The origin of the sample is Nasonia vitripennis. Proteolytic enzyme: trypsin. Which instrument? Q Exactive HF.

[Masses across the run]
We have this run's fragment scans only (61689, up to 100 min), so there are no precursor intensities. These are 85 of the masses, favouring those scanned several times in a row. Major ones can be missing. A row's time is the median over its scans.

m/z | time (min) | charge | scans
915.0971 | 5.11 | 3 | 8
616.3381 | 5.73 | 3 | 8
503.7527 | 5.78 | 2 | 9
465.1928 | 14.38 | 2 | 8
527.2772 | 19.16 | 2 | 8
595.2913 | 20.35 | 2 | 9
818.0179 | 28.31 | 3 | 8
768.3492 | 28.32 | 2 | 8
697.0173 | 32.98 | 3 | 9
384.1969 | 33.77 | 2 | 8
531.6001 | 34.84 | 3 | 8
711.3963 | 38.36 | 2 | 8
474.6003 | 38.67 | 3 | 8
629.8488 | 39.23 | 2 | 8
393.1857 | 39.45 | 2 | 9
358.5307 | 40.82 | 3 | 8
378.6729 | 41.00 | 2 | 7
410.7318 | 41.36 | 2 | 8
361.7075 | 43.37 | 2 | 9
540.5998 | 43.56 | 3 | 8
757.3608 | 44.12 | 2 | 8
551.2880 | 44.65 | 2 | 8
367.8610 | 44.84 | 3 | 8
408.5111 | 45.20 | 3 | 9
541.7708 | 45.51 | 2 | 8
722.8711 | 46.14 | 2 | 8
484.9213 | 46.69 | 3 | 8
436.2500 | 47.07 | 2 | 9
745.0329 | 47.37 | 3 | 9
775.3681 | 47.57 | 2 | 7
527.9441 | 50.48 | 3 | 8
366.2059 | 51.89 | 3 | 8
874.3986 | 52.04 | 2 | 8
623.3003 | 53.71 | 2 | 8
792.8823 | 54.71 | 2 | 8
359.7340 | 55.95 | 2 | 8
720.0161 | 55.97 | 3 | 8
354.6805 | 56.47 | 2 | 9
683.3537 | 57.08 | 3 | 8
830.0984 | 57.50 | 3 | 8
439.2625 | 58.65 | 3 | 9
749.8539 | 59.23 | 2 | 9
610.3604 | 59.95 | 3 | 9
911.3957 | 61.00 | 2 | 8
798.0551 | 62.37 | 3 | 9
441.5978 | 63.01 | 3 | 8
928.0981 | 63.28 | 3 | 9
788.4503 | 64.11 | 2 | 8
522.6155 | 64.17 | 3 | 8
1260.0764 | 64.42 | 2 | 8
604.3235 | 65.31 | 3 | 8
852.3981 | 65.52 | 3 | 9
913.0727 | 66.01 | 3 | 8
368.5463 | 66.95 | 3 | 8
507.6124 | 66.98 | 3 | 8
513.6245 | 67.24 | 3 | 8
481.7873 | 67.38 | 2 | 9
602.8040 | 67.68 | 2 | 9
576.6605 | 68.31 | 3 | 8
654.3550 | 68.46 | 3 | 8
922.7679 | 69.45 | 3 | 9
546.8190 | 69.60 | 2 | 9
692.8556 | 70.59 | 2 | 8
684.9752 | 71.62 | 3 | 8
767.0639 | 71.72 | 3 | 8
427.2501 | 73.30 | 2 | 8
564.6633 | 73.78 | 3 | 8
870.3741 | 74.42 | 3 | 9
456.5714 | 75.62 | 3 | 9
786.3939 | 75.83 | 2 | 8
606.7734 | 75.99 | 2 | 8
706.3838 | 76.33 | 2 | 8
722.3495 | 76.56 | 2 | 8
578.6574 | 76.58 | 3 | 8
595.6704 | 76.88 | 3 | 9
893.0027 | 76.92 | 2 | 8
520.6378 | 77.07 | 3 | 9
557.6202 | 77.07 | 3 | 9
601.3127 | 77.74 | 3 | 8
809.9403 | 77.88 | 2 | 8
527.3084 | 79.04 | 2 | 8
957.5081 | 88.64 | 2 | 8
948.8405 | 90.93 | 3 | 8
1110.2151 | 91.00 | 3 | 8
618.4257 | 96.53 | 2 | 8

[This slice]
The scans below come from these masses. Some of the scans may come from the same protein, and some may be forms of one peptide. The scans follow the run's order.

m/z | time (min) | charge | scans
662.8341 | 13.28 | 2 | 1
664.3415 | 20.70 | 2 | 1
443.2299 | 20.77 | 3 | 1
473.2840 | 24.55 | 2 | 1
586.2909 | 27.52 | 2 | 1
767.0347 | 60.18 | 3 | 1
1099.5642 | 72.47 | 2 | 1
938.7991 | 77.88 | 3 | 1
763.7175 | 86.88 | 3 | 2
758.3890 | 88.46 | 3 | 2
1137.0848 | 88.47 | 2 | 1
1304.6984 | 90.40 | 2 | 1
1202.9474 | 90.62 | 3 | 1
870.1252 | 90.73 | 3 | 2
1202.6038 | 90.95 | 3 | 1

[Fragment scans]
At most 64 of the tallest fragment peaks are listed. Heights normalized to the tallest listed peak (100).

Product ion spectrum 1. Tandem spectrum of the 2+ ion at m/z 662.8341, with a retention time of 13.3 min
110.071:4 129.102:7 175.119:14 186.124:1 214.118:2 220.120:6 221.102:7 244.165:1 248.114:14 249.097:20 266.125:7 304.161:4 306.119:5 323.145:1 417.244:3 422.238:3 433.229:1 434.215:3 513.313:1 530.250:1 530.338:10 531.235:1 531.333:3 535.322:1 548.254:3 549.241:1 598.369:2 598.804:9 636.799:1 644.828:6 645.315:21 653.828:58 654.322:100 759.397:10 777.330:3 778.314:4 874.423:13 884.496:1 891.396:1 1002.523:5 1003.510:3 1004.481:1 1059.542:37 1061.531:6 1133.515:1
Ions assigned:
- 110.071: H immonium
- 175.119: y1
- 186.124: int. GK
- 248.114: b2-H2O
- 249.097: b2-NH3
- 266.125: b2
- 304.161: y2
- 306.119: b3-NH3
- 323.145: b3
- 417.244: y3
- 433.229: b4-H2O
- 434.215: b4-NH3
- 548.254: b5-H2O
- 549.241: b5-NH3
- 598.804: y10(2+)
- 653.828: prec-H2O(2+)
- 654.322: prec-NH3(2+)
- 759.397: y6
- 777.330: b7-H2O
- 778.314: b7-NH3
- 874.423: y7
- 891.396: b8-NH3
- 1002.523: y8
- 1004.481: b9-NH3
- 1059.542: y9
- 1133.515: b10-NH3
Top candidate: QHGKDNDLIER
Probability correct: 0.99
Source protein: Adenylosuccinate lyase (100124133, A0A7M7LMV5)

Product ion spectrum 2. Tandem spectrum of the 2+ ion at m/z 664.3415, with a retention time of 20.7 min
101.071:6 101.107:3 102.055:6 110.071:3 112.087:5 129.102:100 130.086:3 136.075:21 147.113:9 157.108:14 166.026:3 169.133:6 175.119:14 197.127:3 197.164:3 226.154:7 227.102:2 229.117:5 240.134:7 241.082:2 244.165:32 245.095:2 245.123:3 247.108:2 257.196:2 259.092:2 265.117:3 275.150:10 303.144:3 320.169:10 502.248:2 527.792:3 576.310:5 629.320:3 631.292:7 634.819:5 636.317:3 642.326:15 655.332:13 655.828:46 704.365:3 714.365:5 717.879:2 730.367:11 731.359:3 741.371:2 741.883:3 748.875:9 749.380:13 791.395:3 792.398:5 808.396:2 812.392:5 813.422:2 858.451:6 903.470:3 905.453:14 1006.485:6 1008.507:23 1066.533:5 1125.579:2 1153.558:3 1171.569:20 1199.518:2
Ions assigned:
- 101.071: Q immonium
- 112.087: R-NH3 immonium
- 136.075: Y immonium
- 157.108: y1-H2O
- 175.119: y1
- 245.123: y2-NH3
- 303.144: b2-NH3
- 320.169: b2
- 636.317: y5-H2O
- 655.332: prec-H2O(2+)
- 655.828: prec-NH3(2+)
- 812.392: y7
- 903.470: b8
- 1008.507: y9
- 1066.533: b9
- 1153.558: b10
- 1171.569: y10
Top candidate: RYPVTGQTYSR
Probability correct: 0.99
Source protein: Adenylosuccinate lyase (100124133, A0A7M7LMV5)

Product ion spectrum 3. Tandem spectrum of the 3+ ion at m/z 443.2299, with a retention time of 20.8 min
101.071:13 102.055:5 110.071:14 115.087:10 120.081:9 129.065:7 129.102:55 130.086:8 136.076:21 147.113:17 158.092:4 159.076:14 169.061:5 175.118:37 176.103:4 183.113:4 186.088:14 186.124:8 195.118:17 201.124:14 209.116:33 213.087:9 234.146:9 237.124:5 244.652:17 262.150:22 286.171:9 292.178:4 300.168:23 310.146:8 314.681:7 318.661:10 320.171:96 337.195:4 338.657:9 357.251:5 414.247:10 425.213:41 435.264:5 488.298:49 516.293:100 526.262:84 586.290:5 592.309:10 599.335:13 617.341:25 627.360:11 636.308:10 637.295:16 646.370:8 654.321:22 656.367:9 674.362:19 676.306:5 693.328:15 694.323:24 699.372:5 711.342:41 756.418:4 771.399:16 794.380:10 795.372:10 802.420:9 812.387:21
Same neutral mass as scan 2, in a different charge state and at about the same time. The peaks in common include that scan's b2, y1 and y7.
Ions assigned:
- 101.071: Q immonium
- 136.076: Y immonium
- 158.092: y1-NH3
- 159.076: int. TG
- 175.118: y1
- 183.113: int. VT-H2O
- 186.088: int. GQ
- 201.124: int. VT
- 209.116: b3(2+)
- 262.150: y2
- 292.178: a2
- 300.168: b5-H2O(2+)
- 318.661: y5-H2O(2+)
- 320.171: b2
- 425.213: y3
- 488.298: a4
- 516.293: b4
- 526.262: y4
- 586.290: y10(2+)
- 599.335: b5-H2O
- 617.341: b5
- 636.308: y5-H2O
- 637.295: y5-NH3
- 646.370: a6
- 654.321: y5
- 674.362: b6
- 693.328: y6-H2O
- 711.342: y6
- 794.380: y7-H2O
- 802.420: b7
- 812.387: y7
Top candidate: RYPVTGQTYSR
Probability correct: 0.99
Source protein: Adenylosuccinate lyase (100124133, A0A7M7LMV5)

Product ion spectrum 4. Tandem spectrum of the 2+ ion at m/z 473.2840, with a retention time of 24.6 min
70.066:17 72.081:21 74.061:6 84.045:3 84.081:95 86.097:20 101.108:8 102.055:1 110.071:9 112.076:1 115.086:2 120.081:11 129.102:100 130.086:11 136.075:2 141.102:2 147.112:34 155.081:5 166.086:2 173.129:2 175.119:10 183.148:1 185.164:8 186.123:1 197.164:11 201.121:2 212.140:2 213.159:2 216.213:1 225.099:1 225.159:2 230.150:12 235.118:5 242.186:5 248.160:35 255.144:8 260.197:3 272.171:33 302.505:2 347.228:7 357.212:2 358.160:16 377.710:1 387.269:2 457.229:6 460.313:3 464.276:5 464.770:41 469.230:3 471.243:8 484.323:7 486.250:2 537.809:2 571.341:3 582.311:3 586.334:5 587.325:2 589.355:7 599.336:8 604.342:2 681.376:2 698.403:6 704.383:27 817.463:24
Ions assigned:
- 72.081: V immonium
- 74.061: T immonium
- 84.045: E-H2O immonium
- 84.081: K-NH3 immonium
- 86.097: L/I immonium
- 101.108: a1
- 102.055: E immonium
- 129.102: y1-H2O
- 130.086: y1-NH3
- 147.112: y1
- 173.129: int. VT-CO
- 185.164: int. LV-CO
- 201.121: int. VT
- 213.159: int. LV
- 225.159: b2-NH3
- 230.150: y2-H2O
- 235.118: b4-NH3(2+)
- 242.186: b2
- 248.160: y2
- 347.228: y3
- 357.212: b3
- 358.160: int. LDE
- 457.229: int. DELV
- 460.313: y4
- 464.276: prec-H2O(2+)
- 464.770: prec-NH3(2+)
- 469.230: b4-NH3
- 471.243: int. LDEL
- 486.250: b4
- 571.341: y5-H2O
- 582.311: b5-NH3
- 589.355: y5
- 599.336: b5
- 681.376: b6-NH3
- 698.403: b6
- 704.383: y6
- 817.463: y7
Top candidate: KLDELVTK
Probability correct: 0.99
Source protein: Adenylosuccinate lyase (100124133, A0A7M7LMV5)

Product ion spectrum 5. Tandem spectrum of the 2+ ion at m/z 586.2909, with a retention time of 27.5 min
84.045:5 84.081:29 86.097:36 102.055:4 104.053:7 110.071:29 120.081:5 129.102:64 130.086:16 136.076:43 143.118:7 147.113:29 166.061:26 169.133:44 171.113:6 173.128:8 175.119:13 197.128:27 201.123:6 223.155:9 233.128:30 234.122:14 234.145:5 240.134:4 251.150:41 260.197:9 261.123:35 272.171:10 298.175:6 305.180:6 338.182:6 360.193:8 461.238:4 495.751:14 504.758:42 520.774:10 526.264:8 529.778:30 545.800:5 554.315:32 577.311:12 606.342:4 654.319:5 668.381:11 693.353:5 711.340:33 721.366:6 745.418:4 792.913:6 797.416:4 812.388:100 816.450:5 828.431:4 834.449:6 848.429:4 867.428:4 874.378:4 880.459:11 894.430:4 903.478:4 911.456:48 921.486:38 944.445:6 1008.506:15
Relative to scan 3, the neutral mass is about 156.10 Da lighter. Shared peaks include that scan's y1, y4, y5, y6 and y7. Shifted by that mass: that scan's b4 to 360.193 (b3 here), b5 to 461.238 (b4 here).
Ions assigned:
- 84.045: Q-NH3 immonium
- 136.076: Y immonium
- 175.119: y1
- 233.128: a2
- 261.123: b2
- 298.175: int. PVT
- 360.193: b3
- 461.238: b4
- 495.751: y9-H2O(2+)
- 504.758: y9(2+)
- 526.264: y4
- 654.319: y5
- 711.340: y6
- 812.388: y7
- 894.430: y8-NH3
- 911.456: y8
- 1008.506: y9
Top candidate: YPVTGQTYSR
Probability correct: 0.99
Source protein: Adenylosuccinate lyase (100124133, A0A7M7LMV5)
Likely also present: IHSLDSTLASK/2 at m/z 586.32, with y1 147.113, y2 234.145, b2 251.150, y3 305.180, b3 338.182, y6 606.342, y7 721.366, y9 921.486

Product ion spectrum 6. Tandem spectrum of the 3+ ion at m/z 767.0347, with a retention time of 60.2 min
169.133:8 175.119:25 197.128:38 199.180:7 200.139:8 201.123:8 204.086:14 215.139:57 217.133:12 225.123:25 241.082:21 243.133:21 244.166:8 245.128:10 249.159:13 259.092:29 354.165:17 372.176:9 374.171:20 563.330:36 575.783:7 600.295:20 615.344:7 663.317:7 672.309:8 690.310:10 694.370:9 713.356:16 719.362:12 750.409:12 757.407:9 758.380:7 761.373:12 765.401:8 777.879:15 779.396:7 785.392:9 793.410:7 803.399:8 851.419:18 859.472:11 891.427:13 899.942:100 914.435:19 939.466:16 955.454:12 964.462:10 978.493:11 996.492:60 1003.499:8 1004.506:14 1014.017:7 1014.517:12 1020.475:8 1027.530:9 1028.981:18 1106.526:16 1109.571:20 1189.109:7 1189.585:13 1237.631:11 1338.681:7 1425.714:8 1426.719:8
Ions assigned:
- 175.119: y1
- 215.139: a2
- 217.133: int. PF-CO
- 225.123: b2-H2O
- 241.082: int. EE-H2O
- 243.133: b2
- 245.128: int. PF
- 259.092: int. EE
- 354.165: b3-H2O
- 372.176: b3
- 374.171: int. EPF
- 563.330: y4
- 690.310: int. PFESTQ
- 694.370: y5
- 713.356: y13(2+)
- 765.401: y6
- 777.879: y14(2+)
- 851.419: y15(2+)
- 891.427: y16-NH3(2+)
- 899.942: y16(2+)
- 939.466: y8
- 955.454: y17-H2O(2+)
- 964.462: y17(2+)
- 996.492: y9
- 1020.475: y18-NH3(2+)
- 1028.981: y18(2+)
- 1109.571: y10
- 1237.631: y11
- 1338.681: y12
- 1425.714: y13
- 1426.719: y13 13C
Top candidate: EIEEPFESTQIGSSAMPYKR
Probability correct: 0.99
Source protein: Adenylosuccinate lyase (100124133, A0A7M7LMV5)

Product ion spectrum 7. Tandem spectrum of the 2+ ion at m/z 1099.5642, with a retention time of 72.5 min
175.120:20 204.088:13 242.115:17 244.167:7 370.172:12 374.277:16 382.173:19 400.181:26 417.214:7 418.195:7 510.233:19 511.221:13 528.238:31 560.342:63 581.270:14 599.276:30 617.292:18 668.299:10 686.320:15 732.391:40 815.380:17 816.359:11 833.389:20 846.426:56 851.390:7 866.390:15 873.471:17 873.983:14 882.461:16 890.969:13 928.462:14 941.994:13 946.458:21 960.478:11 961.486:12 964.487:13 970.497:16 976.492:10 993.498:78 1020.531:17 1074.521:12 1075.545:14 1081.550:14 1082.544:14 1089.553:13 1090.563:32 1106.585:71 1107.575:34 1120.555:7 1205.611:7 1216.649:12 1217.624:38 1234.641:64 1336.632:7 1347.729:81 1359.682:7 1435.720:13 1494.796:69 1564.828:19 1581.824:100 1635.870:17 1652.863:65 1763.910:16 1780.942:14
Ions assigned:
- 242.115: b3-H2O
- 374.277: y3
- 400.181: b5-H2O
- 418.195: b5
- 528.238: b6-H2O
- 560.342: y5
- 599.276: b7-H2O
- 617.292: b7
- 686.320: b8-H2O
- 732.391: y7
- 833.389: b9-H2O
- 846.426: y8
- 851.390: b9
- 882.461: y16-NH3(2+)
- 890.969: y16(2+)
- 946.458: b10-H2O
- 961.486: y18-NH3(2+)
- 964.487: b10
- 993.498: y9
- 1020.531: y19(2+)
- 1074.521: b11-H2O
- 1089.553: y10-NH3
- 1090.563: prec-H2O(2+)
- 1106.585: y10
- 1205.611: b12
- 1216.649: y11-H2O
- 1217.624: y11-NH3
- 1234.641: y11
- 1347.729: y12
- 1494.796: y13
- 1564.828: y14-NH3
- 1581.824: y14
- 1652.863: y15
- 1763.910: y16-NH3
- 1780.942: y16
Top candidate: GTTGTQASFLQLFNGDGEKVK
Probability correct: 0.90
Source protein: Adenylosuccinate lyase (100124133, A0A7M7LMV5)

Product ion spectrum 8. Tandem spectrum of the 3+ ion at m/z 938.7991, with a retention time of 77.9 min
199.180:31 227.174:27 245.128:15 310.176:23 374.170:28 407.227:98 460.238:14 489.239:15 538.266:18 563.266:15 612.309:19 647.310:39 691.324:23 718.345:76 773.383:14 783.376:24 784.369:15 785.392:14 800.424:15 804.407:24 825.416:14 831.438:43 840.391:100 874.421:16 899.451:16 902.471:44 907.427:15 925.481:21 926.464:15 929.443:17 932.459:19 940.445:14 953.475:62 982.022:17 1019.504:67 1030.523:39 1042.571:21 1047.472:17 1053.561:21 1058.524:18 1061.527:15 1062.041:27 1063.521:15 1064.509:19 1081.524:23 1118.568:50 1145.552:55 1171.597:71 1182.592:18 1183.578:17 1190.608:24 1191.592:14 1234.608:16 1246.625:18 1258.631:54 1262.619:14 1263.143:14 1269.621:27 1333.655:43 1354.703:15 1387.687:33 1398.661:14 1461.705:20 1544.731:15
Ions assigned:
- 199.180: a2
- 227.174: b2
- 310.176: y2
- 374.170: int. EPF
- 407.227: y3
- 538.266: y4
- 691.324: y13-NH3(2+)
- 783.376: y7
- 800.424: b7
- 840.391: y8
- 932.459: prec-H2O(3+)
- 953.475: y9
- 1042.571: b9
- 1063.521: y10-H2O
- 1064.509: y10-NH3
- 1081.524: y10
- 1171.597: b10
- 1182.592: y11
- 1269.621: y12
- 1398.661: y13
Top candidate: ILANMKEIEEPFESTQIGSSAMPYK selected as M+1
Probability correct: 0.99
Source protein: Adenylosuccinate lyase (100124133, A0A7M7LMV5)

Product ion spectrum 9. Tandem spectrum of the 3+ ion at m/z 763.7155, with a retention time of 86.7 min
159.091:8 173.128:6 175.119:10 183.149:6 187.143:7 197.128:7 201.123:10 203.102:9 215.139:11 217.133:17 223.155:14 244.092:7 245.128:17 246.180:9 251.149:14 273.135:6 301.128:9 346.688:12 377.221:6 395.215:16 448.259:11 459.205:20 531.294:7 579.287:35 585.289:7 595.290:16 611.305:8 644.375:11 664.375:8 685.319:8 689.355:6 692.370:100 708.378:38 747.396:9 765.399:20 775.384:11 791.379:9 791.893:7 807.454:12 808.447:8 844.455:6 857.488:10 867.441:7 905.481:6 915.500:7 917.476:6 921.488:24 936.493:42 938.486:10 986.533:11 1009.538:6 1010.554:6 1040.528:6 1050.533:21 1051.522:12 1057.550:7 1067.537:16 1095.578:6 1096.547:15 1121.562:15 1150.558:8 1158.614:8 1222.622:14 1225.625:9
Ions assigned:
- 217.133: int. PF-CO
- 223.155: a2
- 244.092: int. EN
- 245.128: int. PF
- 246.180: y2
- 251.149: b2
- 346.688: b6(2+)
- 377.221: y3
- 395.215: b7(2+)
- 448.259: y4
- 531.294: y5-CH4SO
- 579.287: b5
- 595.290: y5
- 611.305: b11-H2O(2+)
- 644.375: y6-CH4SO
- 664.375: a6
- 692.370: b6
- 708.378: y6
- 791.379: b14(2+)
- 807.454: y7
- 857.488: y8-CH4SO
- 921.488: y8
- 936.493: b8
- 986.533: y9-CH4SO
- 1050.533: y9
- 1067.537: b9
- 1121.562: y10
- 1150.558: b10-H2O
- 1158.614: y11-CH4SO
- 1222.622: y11
Top candidate: HIAQELPFMTAENVIM[Oxidation]AMVK
Probability correct: 0.90
Source protein: Adenylosuccinate lyase (100124133, A0A7M7LMV5)

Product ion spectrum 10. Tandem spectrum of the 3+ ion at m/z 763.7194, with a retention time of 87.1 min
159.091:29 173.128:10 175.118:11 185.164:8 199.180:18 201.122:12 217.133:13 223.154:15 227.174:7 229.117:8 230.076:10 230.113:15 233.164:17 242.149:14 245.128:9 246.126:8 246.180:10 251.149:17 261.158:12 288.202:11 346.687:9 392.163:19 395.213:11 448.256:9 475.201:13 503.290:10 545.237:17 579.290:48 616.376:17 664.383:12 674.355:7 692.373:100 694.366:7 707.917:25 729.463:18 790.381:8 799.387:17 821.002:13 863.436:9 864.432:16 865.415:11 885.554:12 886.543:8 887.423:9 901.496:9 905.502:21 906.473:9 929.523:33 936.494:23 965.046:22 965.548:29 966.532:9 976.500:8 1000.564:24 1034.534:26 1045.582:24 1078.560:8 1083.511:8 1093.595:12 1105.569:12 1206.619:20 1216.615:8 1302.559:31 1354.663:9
Same precursor as scan 9 and at about the same time. A modification may sit on another residue here, which would move the fragments between the two sites. The peaks in common include scan 9's b2, b5, b6, b6(2+), b7(2+), b8, y2 and y4.
Ions assigned:
- 223.154: a2
- 246.180: y2
- 251.149: b2
- 346.687: b6(2+)
- 392.163: int. PFM[Oxidation]
- 395.213: b7(2+)
- 448.256: y4
- 579.290: b5
- 674.355: b6-H2O
- 692.373: b6
- 790.381: b14-H2O(2+)
- 799.387: b14(2+)
- 905.502: y8
- 936.494: b8
- 1034.534: y9
- 1083.511: b9
- 1105.569: y10
- 1206.619: y11
Top candidate: HIAQELPFM[Oxidation]TAENVIMAMVK
Probability correct: 0.99
Source protein: Adenylosuccinate lyase (100124133, A0A7M7LMV5)

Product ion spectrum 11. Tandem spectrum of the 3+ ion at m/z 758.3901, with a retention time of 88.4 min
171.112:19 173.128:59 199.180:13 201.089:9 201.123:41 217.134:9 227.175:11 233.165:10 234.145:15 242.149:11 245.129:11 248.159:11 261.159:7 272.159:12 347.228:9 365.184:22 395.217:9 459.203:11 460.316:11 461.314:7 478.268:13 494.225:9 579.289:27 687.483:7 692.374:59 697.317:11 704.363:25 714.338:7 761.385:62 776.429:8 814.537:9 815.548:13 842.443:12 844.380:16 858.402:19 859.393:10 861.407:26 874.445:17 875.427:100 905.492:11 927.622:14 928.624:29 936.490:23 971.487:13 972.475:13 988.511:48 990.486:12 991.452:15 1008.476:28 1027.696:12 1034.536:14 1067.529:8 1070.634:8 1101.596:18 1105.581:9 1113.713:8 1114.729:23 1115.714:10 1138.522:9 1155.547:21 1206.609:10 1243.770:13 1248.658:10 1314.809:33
Against scan 9, the neutral mass is about 15.98 Da lighter. Recurring here: that scan's b5, b6, b7(2+), b8 and b9. Shifted by that mass: scan 9's y8 to 905.492, y9 to 1034.536, y10 to 1105.581.
Ions assigned:
- 395.217: b7(2+)
- 579.289: b5
- 692.374: b6
- 905.492: y8
- 936.490: b8
- 1034.536: y9
- 1067.529: b9
- 1105.581: y10
- 1206.609: y11
Top candidate: HIAQELPFMTAENVIMAMVK
Probability correct: 0.90
Source protein: Adenylosuccinate lyase (100124133, A0A7M7LMV5)
Likely also present: TVAESVLQLILVTK/2 at m/z 757.46, with b2 201.123, y2 248.159, b3 272.159, y3 347.228, y4 460.316, y7 814.537, y8 927.622

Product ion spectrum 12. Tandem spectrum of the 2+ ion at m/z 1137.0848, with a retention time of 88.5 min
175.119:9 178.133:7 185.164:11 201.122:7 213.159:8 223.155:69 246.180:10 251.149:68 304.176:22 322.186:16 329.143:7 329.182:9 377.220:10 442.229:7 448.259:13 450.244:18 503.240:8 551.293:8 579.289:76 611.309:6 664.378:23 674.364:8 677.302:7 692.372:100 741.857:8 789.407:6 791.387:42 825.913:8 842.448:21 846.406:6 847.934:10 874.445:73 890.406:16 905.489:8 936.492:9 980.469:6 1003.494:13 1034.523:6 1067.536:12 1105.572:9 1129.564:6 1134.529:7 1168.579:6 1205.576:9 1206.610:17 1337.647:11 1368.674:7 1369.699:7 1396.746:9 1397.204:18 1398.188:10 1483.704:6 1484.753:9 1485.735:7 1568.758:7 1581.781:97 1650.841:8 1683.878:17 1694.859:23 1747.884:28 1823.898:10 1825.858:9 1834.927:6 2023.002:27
Same neutral mass as scan 11, at another charge and at about the same time. Shared peaks include scan 11's b5, b6, b8, b9, y8, y9, y10 and y11.
Ions assigned:
- 185.164: int. VI-CO
- 213.159: int. VI
- 223.155: a2
- 246.180: y2
- 251.149: b2
- 304.176: b3-H2O
- 322.186: b3
- 329.143: int. AQE
- 377.220: y3
- 442.229: int. IAQE
- 448.259: y4
- 450.244: b4
- 551.293: a5
- 579.289: b5
- 611.309: b11-H2O(2+)
- 664.378: a6
- 674.364: b6-H2O
- 692.372: b6
- 741.857: b13(2+)
- 791.387: b14(2+)
- 847.934: b15(2+)
- 905.489: y8
- 936.492: b8
- 1003.494: y18-NH3(2+)
- 1034.523: y9
- 1067.536: b9
- 1105.572: y10
- 1168.579: b10
- 1206.610: y11
- 1337.647: y12
- 1368.674: b12
- 1484.753: y13
- 1581.781: b14
- 1694.859: b15
- 1823.898: y16
- 2023.002: y18
Top candidate: HIAQELPFMTAENVIMAMVK
Probability correct: 0.90
Source protein: Adenylosuccinate lyase (100124133, A0A7M7LMV5)

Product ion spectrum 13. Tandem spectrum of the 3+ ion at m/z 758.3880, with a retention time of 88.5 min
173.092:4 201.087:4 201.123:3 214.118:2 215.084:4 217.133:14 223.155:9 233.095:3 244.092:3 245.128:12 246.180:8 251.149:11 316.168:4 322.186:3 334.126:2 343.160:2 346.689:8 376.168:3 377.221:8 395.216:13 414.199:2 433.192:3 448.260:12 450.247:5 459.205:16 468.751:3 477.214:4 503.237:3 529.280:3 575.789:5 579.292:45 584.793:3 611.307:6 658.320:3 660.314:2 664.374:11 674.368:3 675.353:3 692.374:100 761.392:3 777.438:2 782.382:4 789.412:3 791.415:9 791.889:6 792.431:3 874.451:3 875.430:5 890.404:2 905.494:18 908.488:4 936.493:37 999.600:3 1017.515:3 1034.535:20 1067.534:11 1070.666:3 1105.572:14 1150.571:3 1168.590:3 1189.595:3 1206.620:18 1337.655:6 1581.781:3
Same precursor as scan 11 and at about the same time. The peaks in common include that scan's b6, b7(2+), b8, b9, y8, y9, y10 and y11.
Ions assigned:
- 173.092: int. TA
- 201.087: int. AE
- 214.118: int. NV
- 215.084: int. MT-H2O
- 217.133: int. PF-CO
- 223.155: a2
- 233.095: int. MT
- 244.092: int. EN
- 245.128: int. PF
- 246.180: y2
- 251.149: b2
- 316.168: int. IMA
- 322.186: b3
- 334.126: int. MAM
- 343.160: int. ENV
- 346.689: b6(2+)
- 376.168: int. PFM
- 377.221: y3
- 395.216: b7(2+)
- 414.199: int. AENV
- 433.192: int. MAMV
- 448.260: y4
- 450.247: b4
- 468.751: b8(2+)
- 477.214: int. PFMT
- 575.789: b10-H2O(2+)
- 579.292: b5
- 584.793: b10(2+)
- 611.307: b11-H2O(2+)
- 664.374: a6
- 674.368: b6-H2O
- 692.374: b6
- 782.382: b14-H2O(2+)
- 905.494: y8
- 936.493: b8
- 1017.515: y9-NH3
- 1034.535: y9
- 1067.534: b9
- 1105.572: y10
- 1150.571: b10-H2O
- 1168.590: b10
- 1189.595: y11-NH3
- 1206.620: y11
- 1337.655: y12
- 1581.781: b14
Top candidate: HIAQELPFMTAENVIMAMVK
Probability correct: 0.99
Source protein: Adenylosuccinate lyase (100124133, A0A7M7LMV5)

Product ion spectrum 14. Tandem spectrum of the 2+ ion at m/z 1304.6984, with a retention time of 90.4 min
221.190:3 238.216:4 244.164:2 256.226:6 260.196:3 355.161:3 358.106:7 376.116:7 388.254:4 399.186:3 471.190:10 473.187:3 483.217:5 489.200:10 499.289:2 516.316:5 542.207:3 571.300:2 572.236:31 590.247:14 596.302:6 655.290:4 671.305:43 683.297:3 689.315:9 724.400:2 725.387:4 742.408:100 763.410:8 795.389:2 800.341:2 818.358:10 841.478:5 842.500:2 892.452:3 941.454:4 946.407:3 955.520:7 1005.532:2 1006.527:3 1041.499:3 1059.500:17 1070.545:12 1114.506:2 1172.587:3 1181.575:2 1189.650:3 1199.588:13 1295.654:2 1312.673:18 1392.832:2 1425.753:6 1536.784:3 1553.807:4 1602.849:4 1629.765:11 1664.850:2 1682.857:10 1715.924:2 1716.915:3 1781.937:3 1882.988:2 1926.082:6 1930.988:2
Ions assigned:
- 683.297: b5
- 763.410: y7
- 892.452: y8
- 1005.532: y9
- 1006.527: b8
- 1189.650: y11
- 1602.849: y15
- 1715.924: y16
- 1716.915: b15
- 1926.082: y18
Top candidate: DKYFEPILGQLDALLEPSTFVGR
Probability correct: 0.90
Source protein: Adenylosuccinate lyase (100124133, A0A7M7LMV5)

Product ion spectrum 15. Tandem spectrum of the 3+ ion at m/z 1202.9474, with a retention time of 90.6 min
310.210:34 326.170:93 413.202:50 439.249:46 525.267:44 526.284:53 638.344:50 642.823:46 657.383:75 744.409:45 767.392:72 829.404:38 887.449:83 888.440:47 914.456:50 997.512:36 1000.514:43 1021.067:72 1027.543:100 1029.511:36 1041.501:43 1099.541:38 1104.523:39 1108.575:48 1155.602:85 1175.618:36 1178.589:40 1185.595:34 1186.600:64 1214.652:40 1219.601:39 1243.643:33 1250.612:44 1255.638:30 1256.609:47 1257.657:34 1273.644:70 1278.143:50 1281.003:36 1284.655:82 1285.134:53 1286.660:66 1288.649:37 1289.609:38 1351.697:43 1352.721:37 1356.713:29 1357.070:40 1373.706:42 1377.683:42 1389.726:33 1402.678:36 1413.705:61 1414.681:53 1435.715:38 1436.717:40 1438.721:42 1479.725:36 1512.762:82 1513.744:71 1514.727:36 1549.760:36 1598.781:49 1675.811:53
Ions assigned:
- 310.210: int. PVL
- 326.170: int. PVE
- 413.202: int. SPVE
- 525.267: b5
- 526.284: int. PVELS
- 638.344: b6
- 657.383: y6
- 744.409: y7
- 767.392: b7
- 914.456: b8
- 1027.543: b9
- 1155.602: b10
- 1255.638: y12-NH3
- 1284.655: b11
- 1413.705: b12
- 1435.715: y13
- 1436.717: y13 13C
- 1512.762: b13
- 1514.727: b27-NH3(2+)
- 1549.760: y14
- 1675.811: b14
Top candidate: APEQVLEFLQEEVYPVLANYEGKDVSPVELSI selected as M+2
Probability correct: 0.80
Other contenders: APEQVLEFLQEEVYPVLAN[Deamidated]YEGKDVSPVELSI selected as M+1 [0.10]
Source protein: Adenylosuccinate lyase (100124133, A0A7M7LMV5)

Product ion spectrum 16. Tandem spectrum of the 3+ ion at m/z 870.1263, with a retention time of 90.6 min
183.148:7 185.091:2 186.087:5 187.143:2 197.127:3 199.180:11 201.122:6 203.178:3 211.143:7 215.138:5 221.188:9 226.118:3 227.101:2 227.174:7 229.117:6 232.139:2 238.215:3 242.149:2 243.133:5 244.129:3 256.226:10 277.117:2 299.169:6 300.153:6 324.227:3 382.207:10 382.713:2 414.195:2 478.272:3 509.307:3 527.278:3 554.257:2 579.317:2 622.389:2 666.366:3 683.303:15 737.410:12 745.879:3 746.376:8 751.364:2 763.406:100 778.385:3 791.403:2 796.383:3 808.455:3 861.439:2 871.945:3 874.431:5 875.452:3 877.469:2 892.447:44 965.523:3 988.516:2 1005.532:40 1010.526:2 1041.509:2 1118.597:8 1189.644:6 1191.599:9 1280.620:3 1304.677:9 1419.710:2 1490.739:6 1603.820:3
Same neutral mass as scan 14, at another charge and at about the same time. Shared peaks include scan 14's b5, y7, y8, y9 and y11.
Ions assigned:
- 183.148: int. PI-CO
- 185.091: int. PS
- 186.087: int. GQ
- 199.180: int. IL-CO
- 201.122: int. LD-CO
- 211.143: int. PI
- 215.138: int. LE-CO
- 226.118: b2-H2O
- 227.101: b2-NH3
- 227.174: int. IL
- 229.117: int. LD
- 232.139: y2
- 242.149: int. QL
- 243.133: int. LE
- 244.129: b2
- 277.117: int. FE
- 299.169: int. LGQ
- 300.153: int. LDA
- 324.227: int. PIL
- 382.207: y7(2+)
- 414.195: int. GQLD
- 478.272: y4
- 509.307: int. PILGQ
- 554.257: b4
- 579.317: y5
- 622.389: int. PILGQL
- 666.366: y6
- 683.303: b5
- 745.879: b13(2+)
- 746.376: y7-NH3
- 763.406: y7
- 874.431: y8-H2O
- 892.447: y8
- 988.516: b8-H2O
- 1005.532: y9
- 1118.597: y10
- 1189.644: y11
- 1191.599: b10
- 1304.677: b11
- 1419.710: b12
- 1490.739: b13
- 1603.820: b14
Top candidate: DKYFEPILGQLDALLEPSTFVGR
Probability correct: 0.98
Source protein: Adenylosuccinate lyase (100124133, A0A7M7LMV5)

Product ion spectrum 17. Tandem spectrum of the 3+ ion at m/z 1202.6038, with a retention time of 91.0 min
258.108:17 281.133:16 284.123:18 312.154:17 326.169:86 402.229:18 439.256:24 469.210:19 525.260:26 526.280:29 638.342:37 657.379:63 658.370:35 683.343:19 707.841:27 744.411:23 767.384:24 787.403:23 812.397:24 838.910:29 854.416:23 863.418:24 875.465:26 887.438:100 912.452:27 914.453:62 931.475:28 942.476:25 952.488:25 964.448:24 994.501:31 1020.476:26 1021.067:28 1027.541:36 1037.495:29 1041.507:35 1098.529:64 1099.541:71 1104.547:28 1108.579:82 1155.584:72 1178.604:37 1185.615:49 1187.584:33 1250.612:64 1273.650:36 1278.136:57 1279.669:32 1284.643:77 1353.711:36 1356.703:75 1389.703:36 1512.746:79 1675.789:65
Ions assigned:
- 326.169: int. PVE
- 525.260: b5
- 526.280: int. PVELS
- 638.342: b6
- 657.379: y6
- 744.411: y7
- 767.384: b7
- 914.453: b8
- 1027.541: b9
- 1155.584: b10
- 1284.643: b11
- 1512.746: b13
- 1675.789: b14
Top candidate: APEQVLEFLQEEVYPVLAN[Deamidated]YEGKDVSPVELSI
Probability correct: 0.70
Other contenders: APEQVLEFLQEEVYPVLANYEGKDVSPVELSI selected as M+1 [0.15]
Source protein: Adenylosuccinate lyase (100124133, A0A7M7LMV5)

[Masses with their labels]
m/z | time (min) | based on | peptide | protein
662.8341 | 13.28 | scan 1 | QHGKDNDLIER | Adenylosuccinate lyase (A0A7M7LMV5)
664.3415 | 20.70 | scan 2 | RYPVTGQTYSR | Adenylosuccinate lyase (A0A7M7LMV5)
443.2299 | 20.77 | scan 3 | RYPVTGQTYSR | Adenylosuccinate lyase (A0A7M7LMV5)
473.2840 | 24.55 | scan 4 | KLDELVTK | Adenylosuccinate lyase (A0A7M7LMV5)
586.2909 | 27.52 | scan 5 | YPVTGQTYSR | Adenylosuccinate lyase (A0A7M7LMV5)
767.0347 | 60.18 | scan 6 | EIEEPFESTQIGSSAMPYKR | Adenylosuccinate lyase (A0A7M7LMV5)
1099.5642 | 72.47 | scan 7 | GTTGTQASFLQLFNGDGEKVK | Adenylosuccinate lyase (A0A7M7LMV5)
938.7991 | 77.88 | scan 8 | ILANMKEIEEPFESTQIGSSAMPYK selected as M+1 | Adenylosuccinate lyase (A0A7M7LMV5)
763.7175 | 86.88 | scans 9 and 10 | HIAQELPFM[Oxidation]TAENVIMAMVK | Adenylosuccinate lyase (A0A7M7LMV5)
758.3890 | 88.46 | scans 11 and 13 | HIAQELPFMTAENVIMAMVK | Adenylosuccinate lyase (A0A7M7LMV5)
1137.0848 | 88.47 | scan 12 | HIAQELPFMTAENVIMAMVK | Adenylosuccinate lyase (A0A7M7LMV5)
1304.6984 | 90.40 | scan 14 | DKYFEPILGQLDALLEPSTFVGR | Adenylosuccinate lyase (A0A7M7LMV5)
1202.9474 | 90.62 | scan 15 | APEQVLEFLQEEVYPVLANYEGKDVSPVELSI selected as M+2 (uncertain) | Adenylosuccinate lyase (A0A7M7LMV5)
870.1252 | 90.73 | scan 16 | DKYFEPILGQLDALLEPSTFVGR | Adenylosuccinate lyase (A0A7M7LMV5)
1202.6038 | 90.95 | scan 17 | APEQVLEFLQEEVYPVLAN[Deamidated]YEGKDVSPVELSI (uncertain) | Adenylosuccinate lyase (A0A7M7LMV5)

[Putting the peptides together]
- Scans 1, 2, 3, 4, 5, 6, 7, 8, 9, 10, 11, 12, 13, 14, 15, 16 and 17: 10 peptides of Adenylosuccinate lyase (100124133, A0A7M7LMV5). These scans cover residues 197-225, 232-242, 268-293, 369-388, 413-423 and 427-481 of its 481 residues.